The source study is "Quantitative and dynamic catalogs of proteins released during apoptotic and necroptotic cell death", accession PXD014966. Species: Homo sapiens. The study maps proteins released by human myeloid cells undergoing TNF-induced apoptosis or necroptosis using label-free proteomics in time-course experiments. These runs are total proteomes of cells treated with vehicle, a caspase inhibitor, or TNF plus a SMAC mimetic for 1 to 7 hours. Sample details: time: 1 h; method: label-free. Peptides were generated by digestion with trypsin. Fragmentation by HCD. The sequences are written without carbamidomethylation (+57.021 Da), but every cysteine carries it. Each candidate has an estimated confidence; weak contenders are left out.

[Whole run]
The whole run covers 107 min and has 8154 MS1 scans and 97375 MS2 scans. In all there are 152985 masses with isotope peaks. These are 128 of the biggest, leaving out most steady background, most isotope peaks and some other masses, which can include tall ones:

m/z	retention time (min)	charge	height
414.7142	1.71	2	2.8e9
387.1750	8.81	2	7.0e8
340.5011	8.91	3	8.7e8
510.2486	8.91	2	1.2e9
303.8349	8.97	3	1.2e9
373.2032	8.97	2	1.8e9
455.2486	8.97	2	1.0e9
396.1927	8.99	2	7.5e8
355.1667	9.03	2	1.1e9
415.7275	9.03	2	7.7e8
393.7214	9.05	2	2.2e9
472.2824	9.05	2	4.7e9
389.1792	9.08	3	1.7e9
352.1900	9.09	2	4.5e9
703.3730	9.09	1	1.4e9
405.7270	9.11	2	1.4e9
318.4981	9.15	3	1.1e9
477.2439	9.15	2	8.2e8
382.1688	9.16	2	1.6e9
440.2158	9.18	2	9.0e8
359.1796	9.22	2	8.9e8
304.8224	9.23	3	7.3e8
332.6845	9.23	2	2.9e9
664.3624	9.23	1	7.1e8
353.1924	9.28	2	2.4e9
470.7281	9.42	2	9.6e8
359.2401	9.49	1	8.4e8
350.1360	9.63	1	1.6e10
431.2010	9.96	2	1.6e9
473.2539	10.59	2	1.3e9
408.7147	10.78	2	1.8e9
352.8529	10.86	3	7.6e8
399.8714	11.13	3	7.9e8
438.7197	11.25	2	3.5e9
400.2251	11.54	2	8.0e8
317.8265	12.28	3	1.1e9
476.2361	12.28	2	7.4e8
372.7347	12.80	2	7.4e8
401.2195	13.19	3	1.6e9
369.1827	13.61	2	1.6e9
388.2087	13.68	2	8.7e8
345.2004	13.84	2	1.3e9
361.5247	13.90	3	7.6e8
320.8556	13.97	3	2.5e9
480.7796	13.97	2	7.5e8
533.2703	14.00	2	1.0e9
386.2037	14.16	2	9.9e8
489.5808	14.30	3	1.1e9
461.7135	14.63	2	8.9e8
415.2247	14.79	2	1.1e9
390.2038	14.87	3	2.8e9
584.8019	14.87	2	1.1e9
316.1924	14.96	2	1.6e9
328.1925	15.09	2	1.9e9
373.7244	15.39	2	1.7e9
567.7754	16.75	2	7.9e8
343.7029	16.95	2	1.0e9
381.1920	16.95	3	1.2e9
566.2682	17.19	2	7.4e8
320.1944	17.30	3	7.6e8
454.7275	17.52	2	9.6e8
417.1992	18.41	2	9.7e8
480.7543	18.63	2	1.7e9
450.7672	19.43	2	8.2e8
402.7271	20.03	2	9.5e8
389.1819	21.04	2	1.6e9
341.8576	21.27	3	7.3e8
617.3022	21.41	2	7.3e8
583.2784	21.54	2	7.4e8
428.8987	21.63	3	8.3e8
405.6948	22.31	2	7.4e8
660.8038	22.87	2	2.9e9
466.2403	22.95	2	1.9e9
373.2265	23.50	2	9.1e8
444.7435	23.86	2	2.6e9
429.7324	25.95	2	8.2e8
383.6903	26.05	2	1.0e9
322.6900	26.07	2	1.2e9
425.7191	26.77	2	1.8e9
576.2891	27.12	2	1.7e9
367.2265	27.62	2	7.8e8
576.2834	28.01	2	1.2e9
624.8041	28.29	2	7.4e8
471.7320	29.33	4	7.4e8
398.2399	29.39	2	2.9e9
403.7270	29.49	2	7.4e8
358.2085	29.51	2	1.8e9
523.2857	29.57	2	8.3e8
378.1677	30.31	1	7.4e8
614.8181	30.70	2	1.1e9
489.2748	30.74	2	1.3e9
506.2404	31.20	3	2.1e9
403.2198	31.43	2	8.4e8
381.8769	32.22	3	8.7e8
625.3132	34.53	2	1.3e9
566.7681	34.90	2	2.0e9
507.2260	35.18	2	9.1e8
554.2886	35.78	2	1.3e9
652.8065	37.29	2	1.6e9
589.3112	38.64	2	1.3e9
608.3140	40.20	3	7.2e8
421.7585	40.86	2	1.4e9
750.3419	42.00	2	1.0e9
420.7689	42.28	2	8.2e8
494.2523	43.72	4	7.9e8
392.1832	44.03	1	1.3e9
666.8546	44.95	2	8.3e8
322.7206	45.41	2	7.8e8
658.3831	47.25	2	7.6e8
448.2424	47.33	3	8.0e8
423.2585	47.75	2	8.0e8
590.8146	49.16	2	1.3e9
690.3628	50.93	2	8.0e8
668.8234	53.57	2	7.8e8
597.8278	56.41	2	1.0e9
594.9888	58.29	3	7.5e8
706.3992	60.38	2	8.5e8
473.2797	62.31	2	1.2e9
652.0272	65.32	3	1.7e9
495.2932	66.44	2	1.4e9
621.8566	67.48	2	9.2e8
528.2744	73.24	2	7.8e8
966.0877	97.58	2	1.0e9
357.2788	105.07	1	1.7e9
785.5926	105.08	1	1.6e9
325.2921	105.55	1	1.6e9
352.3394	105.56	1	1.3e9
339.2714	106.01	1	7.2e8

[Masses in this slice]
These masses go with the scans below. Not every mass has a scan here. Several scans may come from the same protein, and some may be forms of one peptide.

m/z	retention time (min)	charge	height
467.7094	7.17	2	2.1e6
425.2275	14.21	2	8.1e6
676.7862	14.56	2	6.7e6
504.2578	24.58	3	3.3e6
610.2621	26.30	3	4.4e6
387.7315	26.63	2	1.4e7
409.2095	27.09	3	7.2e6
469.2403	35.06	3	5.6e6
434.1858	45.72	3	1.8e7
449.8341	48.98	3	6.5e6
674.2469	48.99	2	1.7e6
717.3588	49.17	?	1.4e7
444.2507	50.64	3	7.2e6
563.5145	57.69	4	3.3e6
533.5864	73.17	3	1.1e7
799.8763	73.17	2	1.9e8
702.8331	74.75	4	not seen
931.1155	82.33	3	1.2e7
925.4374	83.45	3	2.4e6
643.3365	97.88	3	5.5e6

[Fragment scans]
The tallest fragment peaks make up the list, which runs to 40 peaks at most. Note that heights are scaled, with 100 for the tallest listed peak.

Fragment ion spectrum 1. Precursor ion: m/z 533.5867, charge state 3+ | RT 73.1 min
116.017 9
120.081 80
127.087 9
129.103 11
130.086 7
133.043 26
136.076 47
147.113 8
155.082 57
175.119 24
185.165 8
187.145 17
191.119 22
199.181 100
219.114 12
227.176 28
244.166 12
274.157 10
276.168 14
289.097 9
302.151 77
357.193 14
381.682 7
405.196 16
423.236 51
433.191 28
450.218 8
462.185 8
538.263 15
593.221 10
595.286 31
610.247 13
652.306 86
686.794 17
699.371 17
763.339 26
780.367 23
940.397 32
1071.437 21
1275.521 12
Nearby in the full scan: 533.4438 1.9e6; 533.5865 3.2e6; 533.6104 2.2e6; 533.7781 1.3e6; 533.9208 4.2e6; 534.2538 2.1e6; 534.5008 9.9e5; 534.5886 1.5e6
Best match: IIPGFMCQGGDFTR
How sure: near certain
From: Peptidyl-prolyl cis-trans isomerase A (PPIA, P62937) (or a close relative)
Fragment matches: y1 (175.119), y2 (276.168), y3 (423.236), y4 (538.263), y5 (595.286), y6 (652.306), y7 (780.367), y8 (940.397), y9 (1071.437), y11 (1275.521), y12++ (686.794), b2 (227.176), y7-NH3 (763.339), y7-H2O++ (381.682), y8-NH3++ (462.185), a2 (199.181), int(PG-CO) (127.087), int(PG) (155.082), int(CQ) (289.097), int(PGF) (302.151), int(PGFM) (433.191), int(PGFMC) (593.221), F immonium (120.081), C(cam) immonium (133.043)

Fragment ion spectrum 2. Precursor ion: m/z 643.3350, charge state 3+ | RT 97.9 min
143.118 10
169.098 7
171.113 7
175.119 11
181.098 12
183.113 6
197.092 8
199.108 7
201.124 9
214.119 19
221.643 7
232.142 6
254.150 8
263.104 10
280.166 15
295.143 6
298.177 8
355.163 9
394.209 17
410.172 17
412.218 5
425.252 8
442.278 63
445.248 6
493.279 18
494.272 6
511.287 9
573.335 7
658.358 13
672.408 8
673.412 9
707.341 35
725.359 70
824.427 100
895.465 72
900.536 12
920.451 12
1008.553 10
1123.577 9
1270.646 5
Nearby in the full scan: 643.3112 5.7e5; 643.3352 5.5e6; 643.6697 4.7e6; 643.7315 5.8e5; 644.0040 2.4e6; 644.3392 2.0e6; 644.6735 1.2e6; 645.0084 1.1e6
Best match: VNPTVFFDIAVD[Dehydrated]GEPLGR
How sure: likely
Lower-ranked matches: VNPTVFFDIAVDGE[Dehydrated]PLGR (long shot)
The fragments leave the site open.
From: Peptidyl-prolyl cis-trans isomerase A (PPIA, P62937)
Fragment matches (top candidate): y1 (175.119), y2 (232.142), y4 (442.278), y4++ (221.643), y7 (725.359), y8 (824.427), y9 (895.465), y10 (1008.553), y11 (1123.577), y12 (1270.646), b2 (214.119), b4 (412.218), b5 (511.287), b6 (658.358), b8 (920.451), y4-NH3 (425.252), b2-NH3 (197.092), b4-H2O (394.209), b5-H2O (493.279), int(AV-CO) (143.118), int(AV) (171.113), int(PT-H2O) (181.098), int(TV-H2O) (183.113), int(PT) (199.108), int(TV) (201.124), int(FD) (263.104), int(PTV-H2O) (280.166), int(FF) (295.143), int(PTV) (298.177), int(FFD) (410.172), int(PTVF) (445.248), int(PTVFFD) (707.341)

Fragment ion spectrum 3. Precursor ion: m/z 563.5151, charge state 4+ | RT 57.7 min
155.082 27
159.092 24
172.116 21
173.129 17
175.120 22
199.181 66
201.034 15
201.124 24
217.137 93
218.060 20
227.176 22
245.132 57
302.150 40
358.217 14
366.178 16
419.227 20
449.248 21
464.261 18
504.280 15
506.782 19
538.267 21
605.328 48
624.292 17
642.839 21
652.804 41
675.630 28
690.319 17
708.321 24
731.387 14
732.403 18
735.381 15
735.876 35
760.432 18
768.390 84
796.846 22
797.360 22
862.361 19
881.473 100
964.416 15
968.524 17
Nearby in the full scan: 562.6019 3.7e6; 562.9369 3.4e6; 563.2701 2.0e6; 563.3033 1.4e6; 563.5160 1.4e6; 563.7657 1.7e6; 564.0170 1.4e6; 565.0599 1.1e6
Best match: IIPGFMCQGGDFTRHN[Deamidated]GTGGK
How sure: very likely
From: Peptidyl-prolyl cis-trans isomerase A (PPIA, P62937)
Fragment matches: y5 (419.227), y10++ (538.267), y12++ (624.292), y13++ (652.804), y15++ (796.846), y16++ (862.361), y18++ (964.416), y19+++ (675.630), b2 (227.176), y14-NH3++ (708.321), a2 (199.181), int(PGF) (302.150)

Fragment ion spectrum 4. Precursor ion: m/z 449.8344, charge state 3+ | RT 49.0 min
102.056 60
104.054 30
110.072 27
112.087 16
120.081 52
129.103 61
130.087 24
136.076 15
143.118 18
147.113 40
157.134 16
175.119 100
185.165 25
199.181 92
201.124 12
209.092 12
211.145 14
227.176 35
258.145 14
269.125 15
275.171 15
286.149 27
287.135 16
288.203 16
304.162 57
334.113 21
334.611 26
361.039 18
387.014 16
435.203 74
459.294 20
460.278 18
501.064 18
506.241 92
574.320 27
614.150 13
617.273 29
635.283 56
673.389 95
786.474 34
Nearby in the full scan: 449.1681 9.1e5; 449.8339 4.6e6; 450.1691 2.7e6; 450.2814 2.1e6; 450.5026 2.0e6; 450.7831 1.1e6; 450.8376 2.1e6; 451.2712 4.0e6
Best match: EGM[Oxidation]NIVEAMER plus an iron(III) ion in place of three protons (+52.911 Da), site not determined
How sure: very likely
From: Peptidyl-prolyl cis-trans isomerase A (PPIA, P62937)
Fragment matches: y1 (175.119), y2 (304.162), y3 (435.203), y4 (506.241), y5 (635.283), b4 (501.064), b5 (614.150), y2-H2O (286.149), y2-NH3 (287.135), y5-H2O (617.273), E immonium (102.056), M immonium (104.054), R-NH3 immonium (112.087)

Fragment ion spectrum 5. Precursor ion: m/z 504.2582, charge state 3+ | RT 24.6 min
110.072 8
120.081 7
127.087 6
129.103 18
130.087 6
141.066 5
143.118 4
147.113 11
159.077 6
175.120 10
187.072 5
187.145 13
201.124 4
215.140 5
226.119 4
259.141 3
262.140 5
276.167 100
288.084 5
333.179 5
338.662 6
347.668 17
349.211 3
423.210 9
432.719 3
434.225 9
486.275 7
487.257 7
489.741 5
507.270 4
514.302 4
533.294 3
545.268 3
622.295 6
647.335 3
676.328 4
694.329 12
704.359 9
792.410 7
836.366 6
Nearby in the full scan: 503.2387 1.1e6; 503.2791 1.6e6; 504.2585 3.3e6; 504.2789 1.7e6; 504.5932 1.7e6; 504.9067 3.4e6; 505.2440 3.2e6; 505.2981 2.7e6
Best match: ERHVGDLGNVTADK
How sure: near certain
From: Superoxide dismutase [Cu-Zn] (SOD1, P00441)
Fragment matches: y1 (147.113), y2 (262.140), y3 (333.179), y4 (434.225), y5 (533.294), y6 (647.335), y7 (704.359), b3 (423.210), b6 (694.329), b6++ (347.668), b8++ (432.719), b9++ (489.741), y1-H2O (129.103), y1-NH3 (130.087), b6-H2O++ (338.662), H immonium (110.072)

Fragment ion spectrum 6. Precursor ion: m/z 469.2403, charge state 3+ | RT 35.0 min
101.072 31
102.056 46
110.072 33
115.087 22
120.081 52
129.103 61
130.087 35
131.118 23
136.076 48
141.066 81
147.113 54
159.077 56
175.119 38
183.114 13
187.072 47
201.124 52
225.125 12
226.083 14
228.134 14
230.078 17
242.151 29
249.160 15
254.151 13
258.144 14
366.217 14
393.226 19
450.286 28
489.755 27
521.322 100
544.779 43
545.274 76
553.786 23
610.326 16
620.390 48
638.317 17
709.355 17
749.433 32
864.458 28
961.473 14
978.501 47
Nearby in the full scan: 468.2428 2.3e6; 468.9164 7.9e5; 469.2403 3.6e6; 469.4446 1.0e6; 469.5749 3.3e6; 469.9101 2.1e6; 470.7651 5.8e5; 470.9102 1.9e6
Best match: ADLQNDEVAFRK
How sure: near certain
From: Small ribosomal subunit protein eS1 (RPS3A, P61247)
Fragment matches: y1 (147.113), y3 (450.286), y4 (521.322), y5 (620.390), y6 (749.433), y7 (864.458), y8 (978.501), y8++ (489.755), y9++ (553.786), y10++ (610.326), b2 (187.072), y1-H2O (129.103), y1-NH3 (130.087), y6-H2O++ (366.217), y8-NH3 (961.473), y9-H2O++ (544.779), y9-NH3++ (545.274), a2 (159.077), int(ND) (230.078), int(LQ) (242.151), Q immonium (101.072), E immonium (102.056), F immonium (120.081)

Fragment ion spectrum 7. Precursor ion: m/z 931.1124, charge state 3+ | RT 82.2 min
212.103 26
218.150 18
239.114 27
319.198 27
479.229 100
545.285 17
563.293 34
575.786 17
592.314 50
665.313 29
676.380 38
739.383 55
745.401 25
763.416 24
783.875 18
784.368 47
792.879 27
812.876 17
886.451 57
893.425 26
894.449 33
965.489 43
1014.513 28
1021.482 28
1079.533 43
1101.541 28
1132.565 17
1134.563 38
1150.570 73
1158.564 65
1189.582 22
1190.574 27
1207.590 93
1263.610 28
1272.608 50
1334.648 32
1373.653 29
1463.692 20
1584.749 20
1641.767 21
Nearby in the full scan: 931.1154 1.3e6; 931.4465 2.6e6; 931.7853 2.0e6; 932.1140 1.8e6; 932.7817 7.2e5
Best match: HTGPGILSMANAGPNTNGSQFFICTAK
How sure: near certain
From: Peptidyl-prolyl cis-trans isomerase A (PPIA, P62937)
Fragment matches: y2 (218.150), y3 (319.198), y4 (479.229), y5 (592.314), y6 (739.383), y7 (886.451), y8 (1014.513), y9 (1101.541), y10 (1158.564), y11 (1272.608), y12 (1373.653), y14 (1584.749), y14++ (792.879), y15 (1641.767), b2 (239.114), b6 (563.293), b7 (676.380), b8 (763.416), b9 (894.449), b10 (965.489), b11 (1079.533), b12 (1150.570), b12++ (575.786), b13 (1207.590), y14-H2O++ (783.875), y14-NH3++ (784.368), y15-NH3++ (812.876), b6-H2O (545.285), b8-H2O (745.401), b12-H2O (1132.565), b13-H2O (1189.582), b13-NH3 (1190.574), int(PN) (212.103)

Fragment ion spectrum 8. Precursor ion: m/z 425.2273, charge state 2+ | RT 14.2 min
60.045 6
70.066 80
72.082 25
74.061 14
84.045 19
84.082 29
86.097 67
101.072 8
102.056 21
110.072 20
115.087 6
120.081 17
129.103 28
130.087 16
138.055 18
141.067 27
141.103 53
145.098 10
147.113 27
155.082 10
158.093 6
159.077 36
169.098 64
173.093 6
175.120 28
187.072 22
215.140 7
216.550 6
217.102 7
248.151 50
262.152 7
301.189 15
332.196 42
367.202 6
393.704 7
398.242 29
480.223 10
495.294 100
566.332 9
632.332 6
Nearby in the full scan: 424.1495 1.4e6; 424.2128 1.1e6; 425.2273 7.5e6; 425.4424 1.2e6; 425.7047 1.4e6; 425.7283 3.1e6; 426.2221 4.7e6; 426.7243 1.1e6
Best match: GEPAPPPGK
How sure: near certain
From: Zinc finger CCCH domain-containing protein 18 (ZC3H18, Q86VM9)
Fragment matches: y1 (147.113), y3 (301.189), y4 (398.242), y5 (495.294), y5++ (248.151), y6 (566.332), y7++ (332.196), b2 (187.072), y1-H2O (129.103), y1-NH3 (130.087), a2 (159.077), int(PA-CO) (141.103), int(PG) (155.082), int(PA) (169.098), P immonium (70.066), E-H2O immonium (84.045), K-NH3 immonium (84.082), E immonium (102.056)

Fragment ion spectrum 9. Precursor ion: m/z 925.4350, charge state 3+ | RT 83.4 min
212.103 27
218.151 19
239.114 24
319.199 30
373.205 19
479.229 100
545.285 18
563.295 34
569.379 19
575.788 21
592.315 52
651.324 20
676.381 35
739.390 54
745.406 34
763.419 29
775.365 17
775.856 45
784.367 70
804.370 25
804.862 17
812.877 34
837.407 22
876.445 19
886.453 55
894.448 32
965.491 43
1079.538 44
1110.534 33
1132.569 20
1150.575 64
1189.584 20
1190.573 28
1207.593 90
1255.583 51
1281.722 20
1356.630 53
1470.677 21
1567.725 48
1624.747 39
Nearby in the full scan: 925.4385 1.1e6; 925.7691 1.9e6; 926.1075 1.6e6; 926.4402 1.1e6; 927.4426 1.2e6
Compared with scan 7, the neutral mass is about 17.03 Da lighter. Shared peaks include scan 7's b12++, b13, y2, y3, y4, y5, y6 and y7. Moved by the same mass, divided by the ion's charge: that scan's y11 to 1255.583, y12 to 1356.630, y14 to 1567.725, y14++ to 784.367, y15 to 1624.747.
Best match: HTGPGILSMANAGPNTN[Ammonia-loss]GSQFFICTAK
How sure: toss-up
Lower-ranked matches: HTGPGILSMANAGPNTNGSQ[Ammonia-loss]FFICTAK (long shot)
The fragments leave the site open.
From: Peptidyl-prolyl cis-trans isomerase A (PPIA, P62937), if the peptide is right
Fragment matches (top candidate): y2 (218.151), y3 (319.199), y4 (479.229), y5 (592.315), y6 (739.390), y7 (886.453), y11 (1255.583), y12 (1356.630), y13 (1470.677), y14 (1567.725), y14++ (784.367), y15 (1624.747), y15++ (812.877), b2 (239.114), b6 (563.295), b7 (676.381), b8 (763.419), b9 (894.448), b10 (965.491), b11 (1079.538), b12 (1150.575), b12++ (575.788), b13 (1207.593), y14-H2O++ (775.365), y14-NH3++ (775.856), y15-NH3++ (804.370), b6-H2O (545.285), b8-H2O (745.406), b8-H2O++ (373.205), b9-H2O (876.445), b12-H2O (1132.569), b13-H2O (1189.584), b13-NH3 (1190.573), int(PN) (212.103)

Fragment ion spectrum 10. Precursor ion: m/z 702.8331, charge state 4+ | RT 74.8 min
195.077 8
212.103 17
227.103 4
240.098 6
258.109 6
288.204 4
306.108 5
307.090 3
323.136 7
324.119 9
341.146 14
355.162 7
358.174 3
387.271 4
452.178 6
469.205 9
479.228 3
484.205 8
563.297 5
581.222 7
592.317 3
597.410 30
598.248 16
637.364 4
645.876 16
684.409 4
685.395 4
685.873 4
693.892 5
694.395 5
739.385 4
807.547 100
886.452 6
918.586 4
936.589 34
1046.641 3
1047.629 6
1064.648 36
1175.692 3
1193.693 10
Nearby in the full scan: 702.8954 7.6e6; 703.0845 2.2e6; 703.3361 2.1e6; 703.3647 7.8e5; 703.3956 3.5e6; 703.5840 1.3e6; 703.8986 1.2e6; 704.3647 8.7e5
Best match: HTGPGILSM[Oxidation]ANAGPNTN[Deamidated]GSQFFICTAK
How sure: long shot
Lower-ranked matches: HTGPGILSM[Oxidation]AN[Deamidated]AGPNTNGSQFFICTAK (long shot); HTGPGILSM[Oxidation]ANAGPN[Deamidated]TNGSQFFICTAK (long shot)
The fragments leave the site open.
From: Peptidyl-prolyl cis-trans isomerase A (PPIA, P62937), if the peptide is right
Fragment matches (top candidate): y4 (479.228), y5 (592.317), y6 (739.385), y7 (886.452), b6 (563.297)

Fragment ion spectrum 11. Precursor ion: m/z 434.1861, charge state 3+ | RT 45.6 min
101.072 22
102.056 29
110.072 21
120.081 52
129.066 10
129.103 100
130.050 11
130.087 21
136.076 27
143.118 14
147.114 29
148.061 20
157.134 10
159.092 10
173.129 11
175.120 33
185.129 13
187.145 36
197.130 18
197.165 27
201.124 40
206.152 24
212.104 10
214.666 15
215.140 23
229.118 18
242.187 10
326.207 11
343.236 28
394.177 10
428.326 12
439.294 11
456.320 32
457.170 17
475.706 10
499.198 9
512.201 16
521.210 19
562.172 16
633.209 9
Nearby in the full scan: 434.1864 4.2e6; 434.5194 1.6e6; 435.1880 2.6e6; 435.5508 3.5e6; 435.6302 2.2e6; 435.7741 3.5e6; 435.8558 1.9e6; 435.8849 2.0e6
Best match: KITIADCGQLE with an iron(III) ion in place of three protons (+52.911 Da); the site is not settled
How sure: toss-up
From: Peptidyl-prolyl cis-trans isomerase A (PPIA, P62937), if the peptide is right
Fragment matches: y1 (148.061), b2 (242.187), b3 (343.236), b4 (456.320), y1-H2O (130.050), b3-NH3 (326.207), b4-NH3 (439.294), b9-NH3++ (512.201), a4 (428.326), Q immonium (101.072), E immonium (102.056)

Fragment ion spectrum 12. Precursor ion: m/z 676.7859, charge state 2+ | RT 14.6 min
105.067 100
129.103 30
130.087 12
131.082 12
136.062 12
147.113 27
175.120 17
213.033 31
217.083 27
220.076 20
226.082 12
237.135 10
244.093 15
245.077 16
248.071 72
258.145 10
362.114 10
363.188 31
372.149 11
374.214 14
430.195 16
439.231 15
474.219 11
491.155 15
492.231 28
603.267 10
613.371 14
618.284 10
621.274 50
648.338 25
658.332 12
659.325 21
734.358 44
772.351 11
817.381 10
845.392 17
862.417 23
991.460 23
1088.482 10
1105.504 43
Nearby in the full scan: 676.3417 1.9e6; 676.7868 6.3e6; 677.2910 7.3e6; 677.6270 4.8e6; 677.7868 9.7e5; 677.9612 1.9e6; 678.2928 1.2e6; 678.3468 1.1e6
Best match: SCNEQIEESEK
How sure: near certain
From: Protein SCAF11 (SCAF11, Q99590)
Fragment matches: y1 (147.113), y3 (363.188), y4 (492.231), y5 (621.274), y6 (734.358), y7 (862.417), y8 (991.460), y9 (1105.504), b2 (248.071), b3 (362.114), b4 (491.155), y1-H2O (129.103), y1-NH3 (130.087), y2-H2O (258.145), y4-H2O (474.219), y5-H2O (603.267), y7-NH3 (845.392), y9-NH3 (1088.482), a2 (220.076), int(ES) (217.083), int(NE-H2O) (226.082), int(NE) (244.093)

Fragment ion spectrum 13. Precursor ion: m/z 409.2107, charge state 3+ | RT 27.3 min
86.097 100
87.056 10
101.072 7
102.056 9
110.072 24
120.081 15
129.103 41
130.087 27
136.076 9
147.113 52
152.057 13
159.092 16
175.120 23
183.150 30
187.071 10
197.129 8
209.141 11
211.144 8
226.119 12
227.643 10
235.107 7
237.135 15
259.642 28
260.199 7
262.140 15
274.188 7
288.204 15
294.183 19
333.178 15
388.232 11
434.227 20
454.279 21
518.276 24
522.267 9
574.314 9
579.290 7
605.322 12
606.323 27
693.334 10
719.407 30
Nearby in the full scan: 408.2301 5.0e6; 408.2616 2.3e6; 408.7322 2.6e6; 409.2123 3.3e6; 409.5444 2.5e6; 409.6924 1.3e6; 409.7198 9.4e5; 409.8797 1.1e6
Compared with scan 5, this peptide measures about 285.14 Da lighter. The peaks in common include that scan's y1, y2, y3 and y4.
Best match: HVGDLGNVTADK
How sure: near certain
From: Superoxide dismutase [Cu-Zn] (SOD1, P00441)
Fragment matches: y1 (147.113), y2 (262.140), y3 (333.178), y4 (434.227), b2 (237.135), b5 (522.267), b6 (579.290), b7 (693.334), y1-H2O (129.103), y1-NH3 (130.087), a2 (209.141), int(AD) (187.071), L/I immonium (86.097), N immonium (87.056), H immonium (110.072)

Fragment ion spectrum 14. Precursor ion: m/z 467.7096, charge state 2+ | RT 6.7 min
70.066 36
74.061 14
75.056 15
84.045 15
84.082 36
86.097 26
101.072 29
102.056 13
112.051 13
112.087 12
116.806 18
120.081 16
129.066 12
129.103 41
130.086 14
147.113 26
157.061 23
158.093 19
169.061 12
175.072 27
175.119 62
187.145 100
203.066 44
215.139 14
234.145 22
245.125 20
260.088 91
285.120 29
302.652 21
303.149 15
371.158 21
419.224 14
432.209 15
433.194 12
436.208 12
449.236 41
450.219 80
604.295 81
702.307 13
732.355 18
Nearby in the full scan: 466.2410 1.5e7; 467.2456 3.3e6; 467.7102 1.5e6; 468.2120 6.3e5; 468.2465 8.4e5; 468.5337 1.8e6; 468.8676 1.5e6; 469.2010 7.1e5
Best match: SDGAPASDSK
How sure: near certain
From: Brain acid soluble protein 1 (BASP1, P80723)
Fragment matches: y1 (147.113), y2 (234.145), y4 (436.208), y6 (604.295), y6++ (302.652), y8 (732.355), b2 (203.066), b3 (260.088), y1-H2O (129.103), y1-NH3 (130.086), a2 (175.072), int(PASD) (371.158), P immonium (70.066), K-NH3 immonium (84.082)

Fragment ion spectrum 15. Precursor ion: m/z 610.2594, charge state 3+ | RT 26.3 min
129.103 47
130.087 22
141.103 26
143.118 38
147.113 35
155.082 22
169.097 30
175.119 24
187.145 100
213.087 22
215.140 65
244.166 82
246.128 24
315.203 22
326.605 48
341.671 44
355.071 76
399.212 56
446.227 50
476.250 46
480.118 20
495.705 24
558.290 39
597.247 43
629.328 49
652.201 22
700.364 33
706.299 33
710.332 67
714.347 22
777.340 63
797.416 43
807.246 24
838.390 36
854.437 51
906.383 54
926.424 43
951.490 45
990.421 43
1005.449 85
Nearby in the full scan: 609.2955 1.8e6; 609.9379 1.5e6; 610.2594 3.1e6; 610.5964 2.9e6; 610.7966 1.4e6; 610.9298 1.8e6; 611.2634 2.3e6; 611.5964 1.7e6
Best match: APEQEQAAPGPAAGGEAPK and an iron(III) ion in place of three protons (+52.911 Da), position not fixed by the fragments
How sure: very likely
From: Brain acid soluble protein 1 (BASP1, P80723)
Fragment matches: y1 (147.113), y2 (244.166), y3 (315.203), y6 (558.290), y7 (629.328), y8 (700.364), y9 (797.416), y9++ (399.212), y10 (854.437), y11 (951.490), y11++ (476.250), b2 (169.097), b7 (807.246), y1-H2O (129.103), y1-NH3 (130.087), a2 (141.103)

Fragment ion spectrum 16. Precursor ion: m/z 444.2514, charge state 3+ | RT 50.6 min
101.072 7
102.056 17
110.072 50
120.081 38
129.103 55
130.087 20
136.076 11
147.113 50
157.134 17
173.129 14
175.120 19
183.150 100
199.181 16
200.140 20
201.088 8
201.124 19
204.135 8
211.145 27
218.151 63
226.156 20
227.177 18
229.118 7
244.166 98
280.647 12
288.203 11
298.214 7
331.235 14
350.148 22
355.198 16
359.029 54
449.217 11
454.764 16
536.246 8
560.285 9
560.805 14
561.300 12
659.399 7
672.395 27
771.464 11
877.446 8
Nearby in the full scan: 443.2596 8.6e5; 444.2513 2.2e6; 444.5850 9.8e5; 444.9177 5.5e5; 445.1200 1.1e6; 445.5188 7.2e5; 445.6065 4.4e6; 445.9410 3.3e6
Best match: PLPDHVSIVEPK
How sure: near certain
From: Small ribosomal subunit protein uS3 (RPS3, P23396)
Fragment matches: y1 (147.113), y2 (244.166), y6 (672.395), y7 (771.464), y8++ (454.764), y10++ (560.805), b2 (211.145), b5 (560.285), b5++ (280.647), y1-H2O (129.103), y1-NH3 (130.087), y2-H2O (226.156), y3-H2O (355.198), a2 (183.150), int(SI-CO) (173.129), int(SI) (201.124), int(VE) (229.118), int(PDH) (350.148), int(PDHV) (449.217), int(PDHVS) (536.246), E immonium (102.056), H immonium (110.072)

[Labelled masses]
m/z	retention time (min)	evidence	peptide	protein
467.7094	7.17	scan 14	SDGAPASDSK	BASP1
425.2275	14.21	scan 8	GEPAPPPGK	ZC3H18
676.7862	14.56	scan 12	SCNEQIEESEK	SCAF11
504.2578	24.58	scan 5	ERHVGDLGNVTADK	SOD1
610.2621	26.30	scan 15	APEQEQAAPGPAAGGEAPK with an iron(III) ion in place of three protons (+52.911 Da); the site is not settled	BASP1
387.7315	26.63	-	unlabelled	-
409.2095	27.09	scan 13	HVGDLGNVTADK	SOD1
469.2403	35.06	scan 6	ADLQNDEVAFRK	RPS3A
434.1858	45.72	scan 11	KITIADCGQLE with an iron(III) ion in place of three protons (+52.911 Da); the site is not settled (only a guess)	PPIA, if the peptide is right
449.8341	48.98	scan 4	EGM[Oxidation]NIVEAMER and an iron(III) ion in place of three protons (+52.911 Da), position not fixed by the fragments	PPIA
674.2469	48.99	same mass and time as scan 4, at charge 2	EGM[Oxidation]NIVEAMER and an iron(III) ion in place of three protons (+52.911 Da), position not fixed by the fragments	PPIA
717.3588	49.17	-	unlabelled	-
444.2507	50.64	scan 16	PLPDHVSIVEPK	RPS3
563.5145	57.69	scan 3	IIPGFMCQGGDFTRHN[Deamidated]GTGGK	PPIA
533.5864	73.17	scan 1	IIPGFMCQGGDFTR	PPIA (or a close relative)
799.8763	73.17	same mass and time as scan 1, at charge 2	IIPGFMCQGGDFTR	PPIA (or a close relative)
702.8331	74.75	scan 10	HTGPGILSM[Oxidation]ANAGPNTN[Deamidated]GSQFFICTAK (only a guess)	PPIA, if the peptide is right
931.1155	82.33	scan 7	HTGPGILSMANAGPNTNGSQFFICTAK	PPIA
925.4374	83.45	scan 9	HTGPGILSMANAGPNTN[Ammonia-loss]GSQFFICTAK (uncertain)	PPIA, if the peptide is right
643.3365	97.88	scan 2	VNPTVFFDIAVD[Dehydrated]GEPLGR (site uncertain)	PPIA

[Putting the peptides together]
- Scans 1, 2, 3, 4 and 7: 5 peptides of Peptidyl-prolyl cis-trans isomerase A (PPIA, P62937). These scans cover residues 2-19, 56-76, 92-118 and 134-144 of its 165 residues. 1 of the peptides could also come from a close relative. Scans 9, 10 and 11 may belong here too.
- Scans 5 and 13: 2 peptides of Superoxide dismutase [Cu-Zn] (SOD1, P00441). These scans cover residues 79-92 of its 154 residues.
- Scans 14 and 15: 2 peptides of Brain acid soluble protein 1 (BASP1, P80723). These scans cover residues 103-121 and 164-173 of its 227 residues.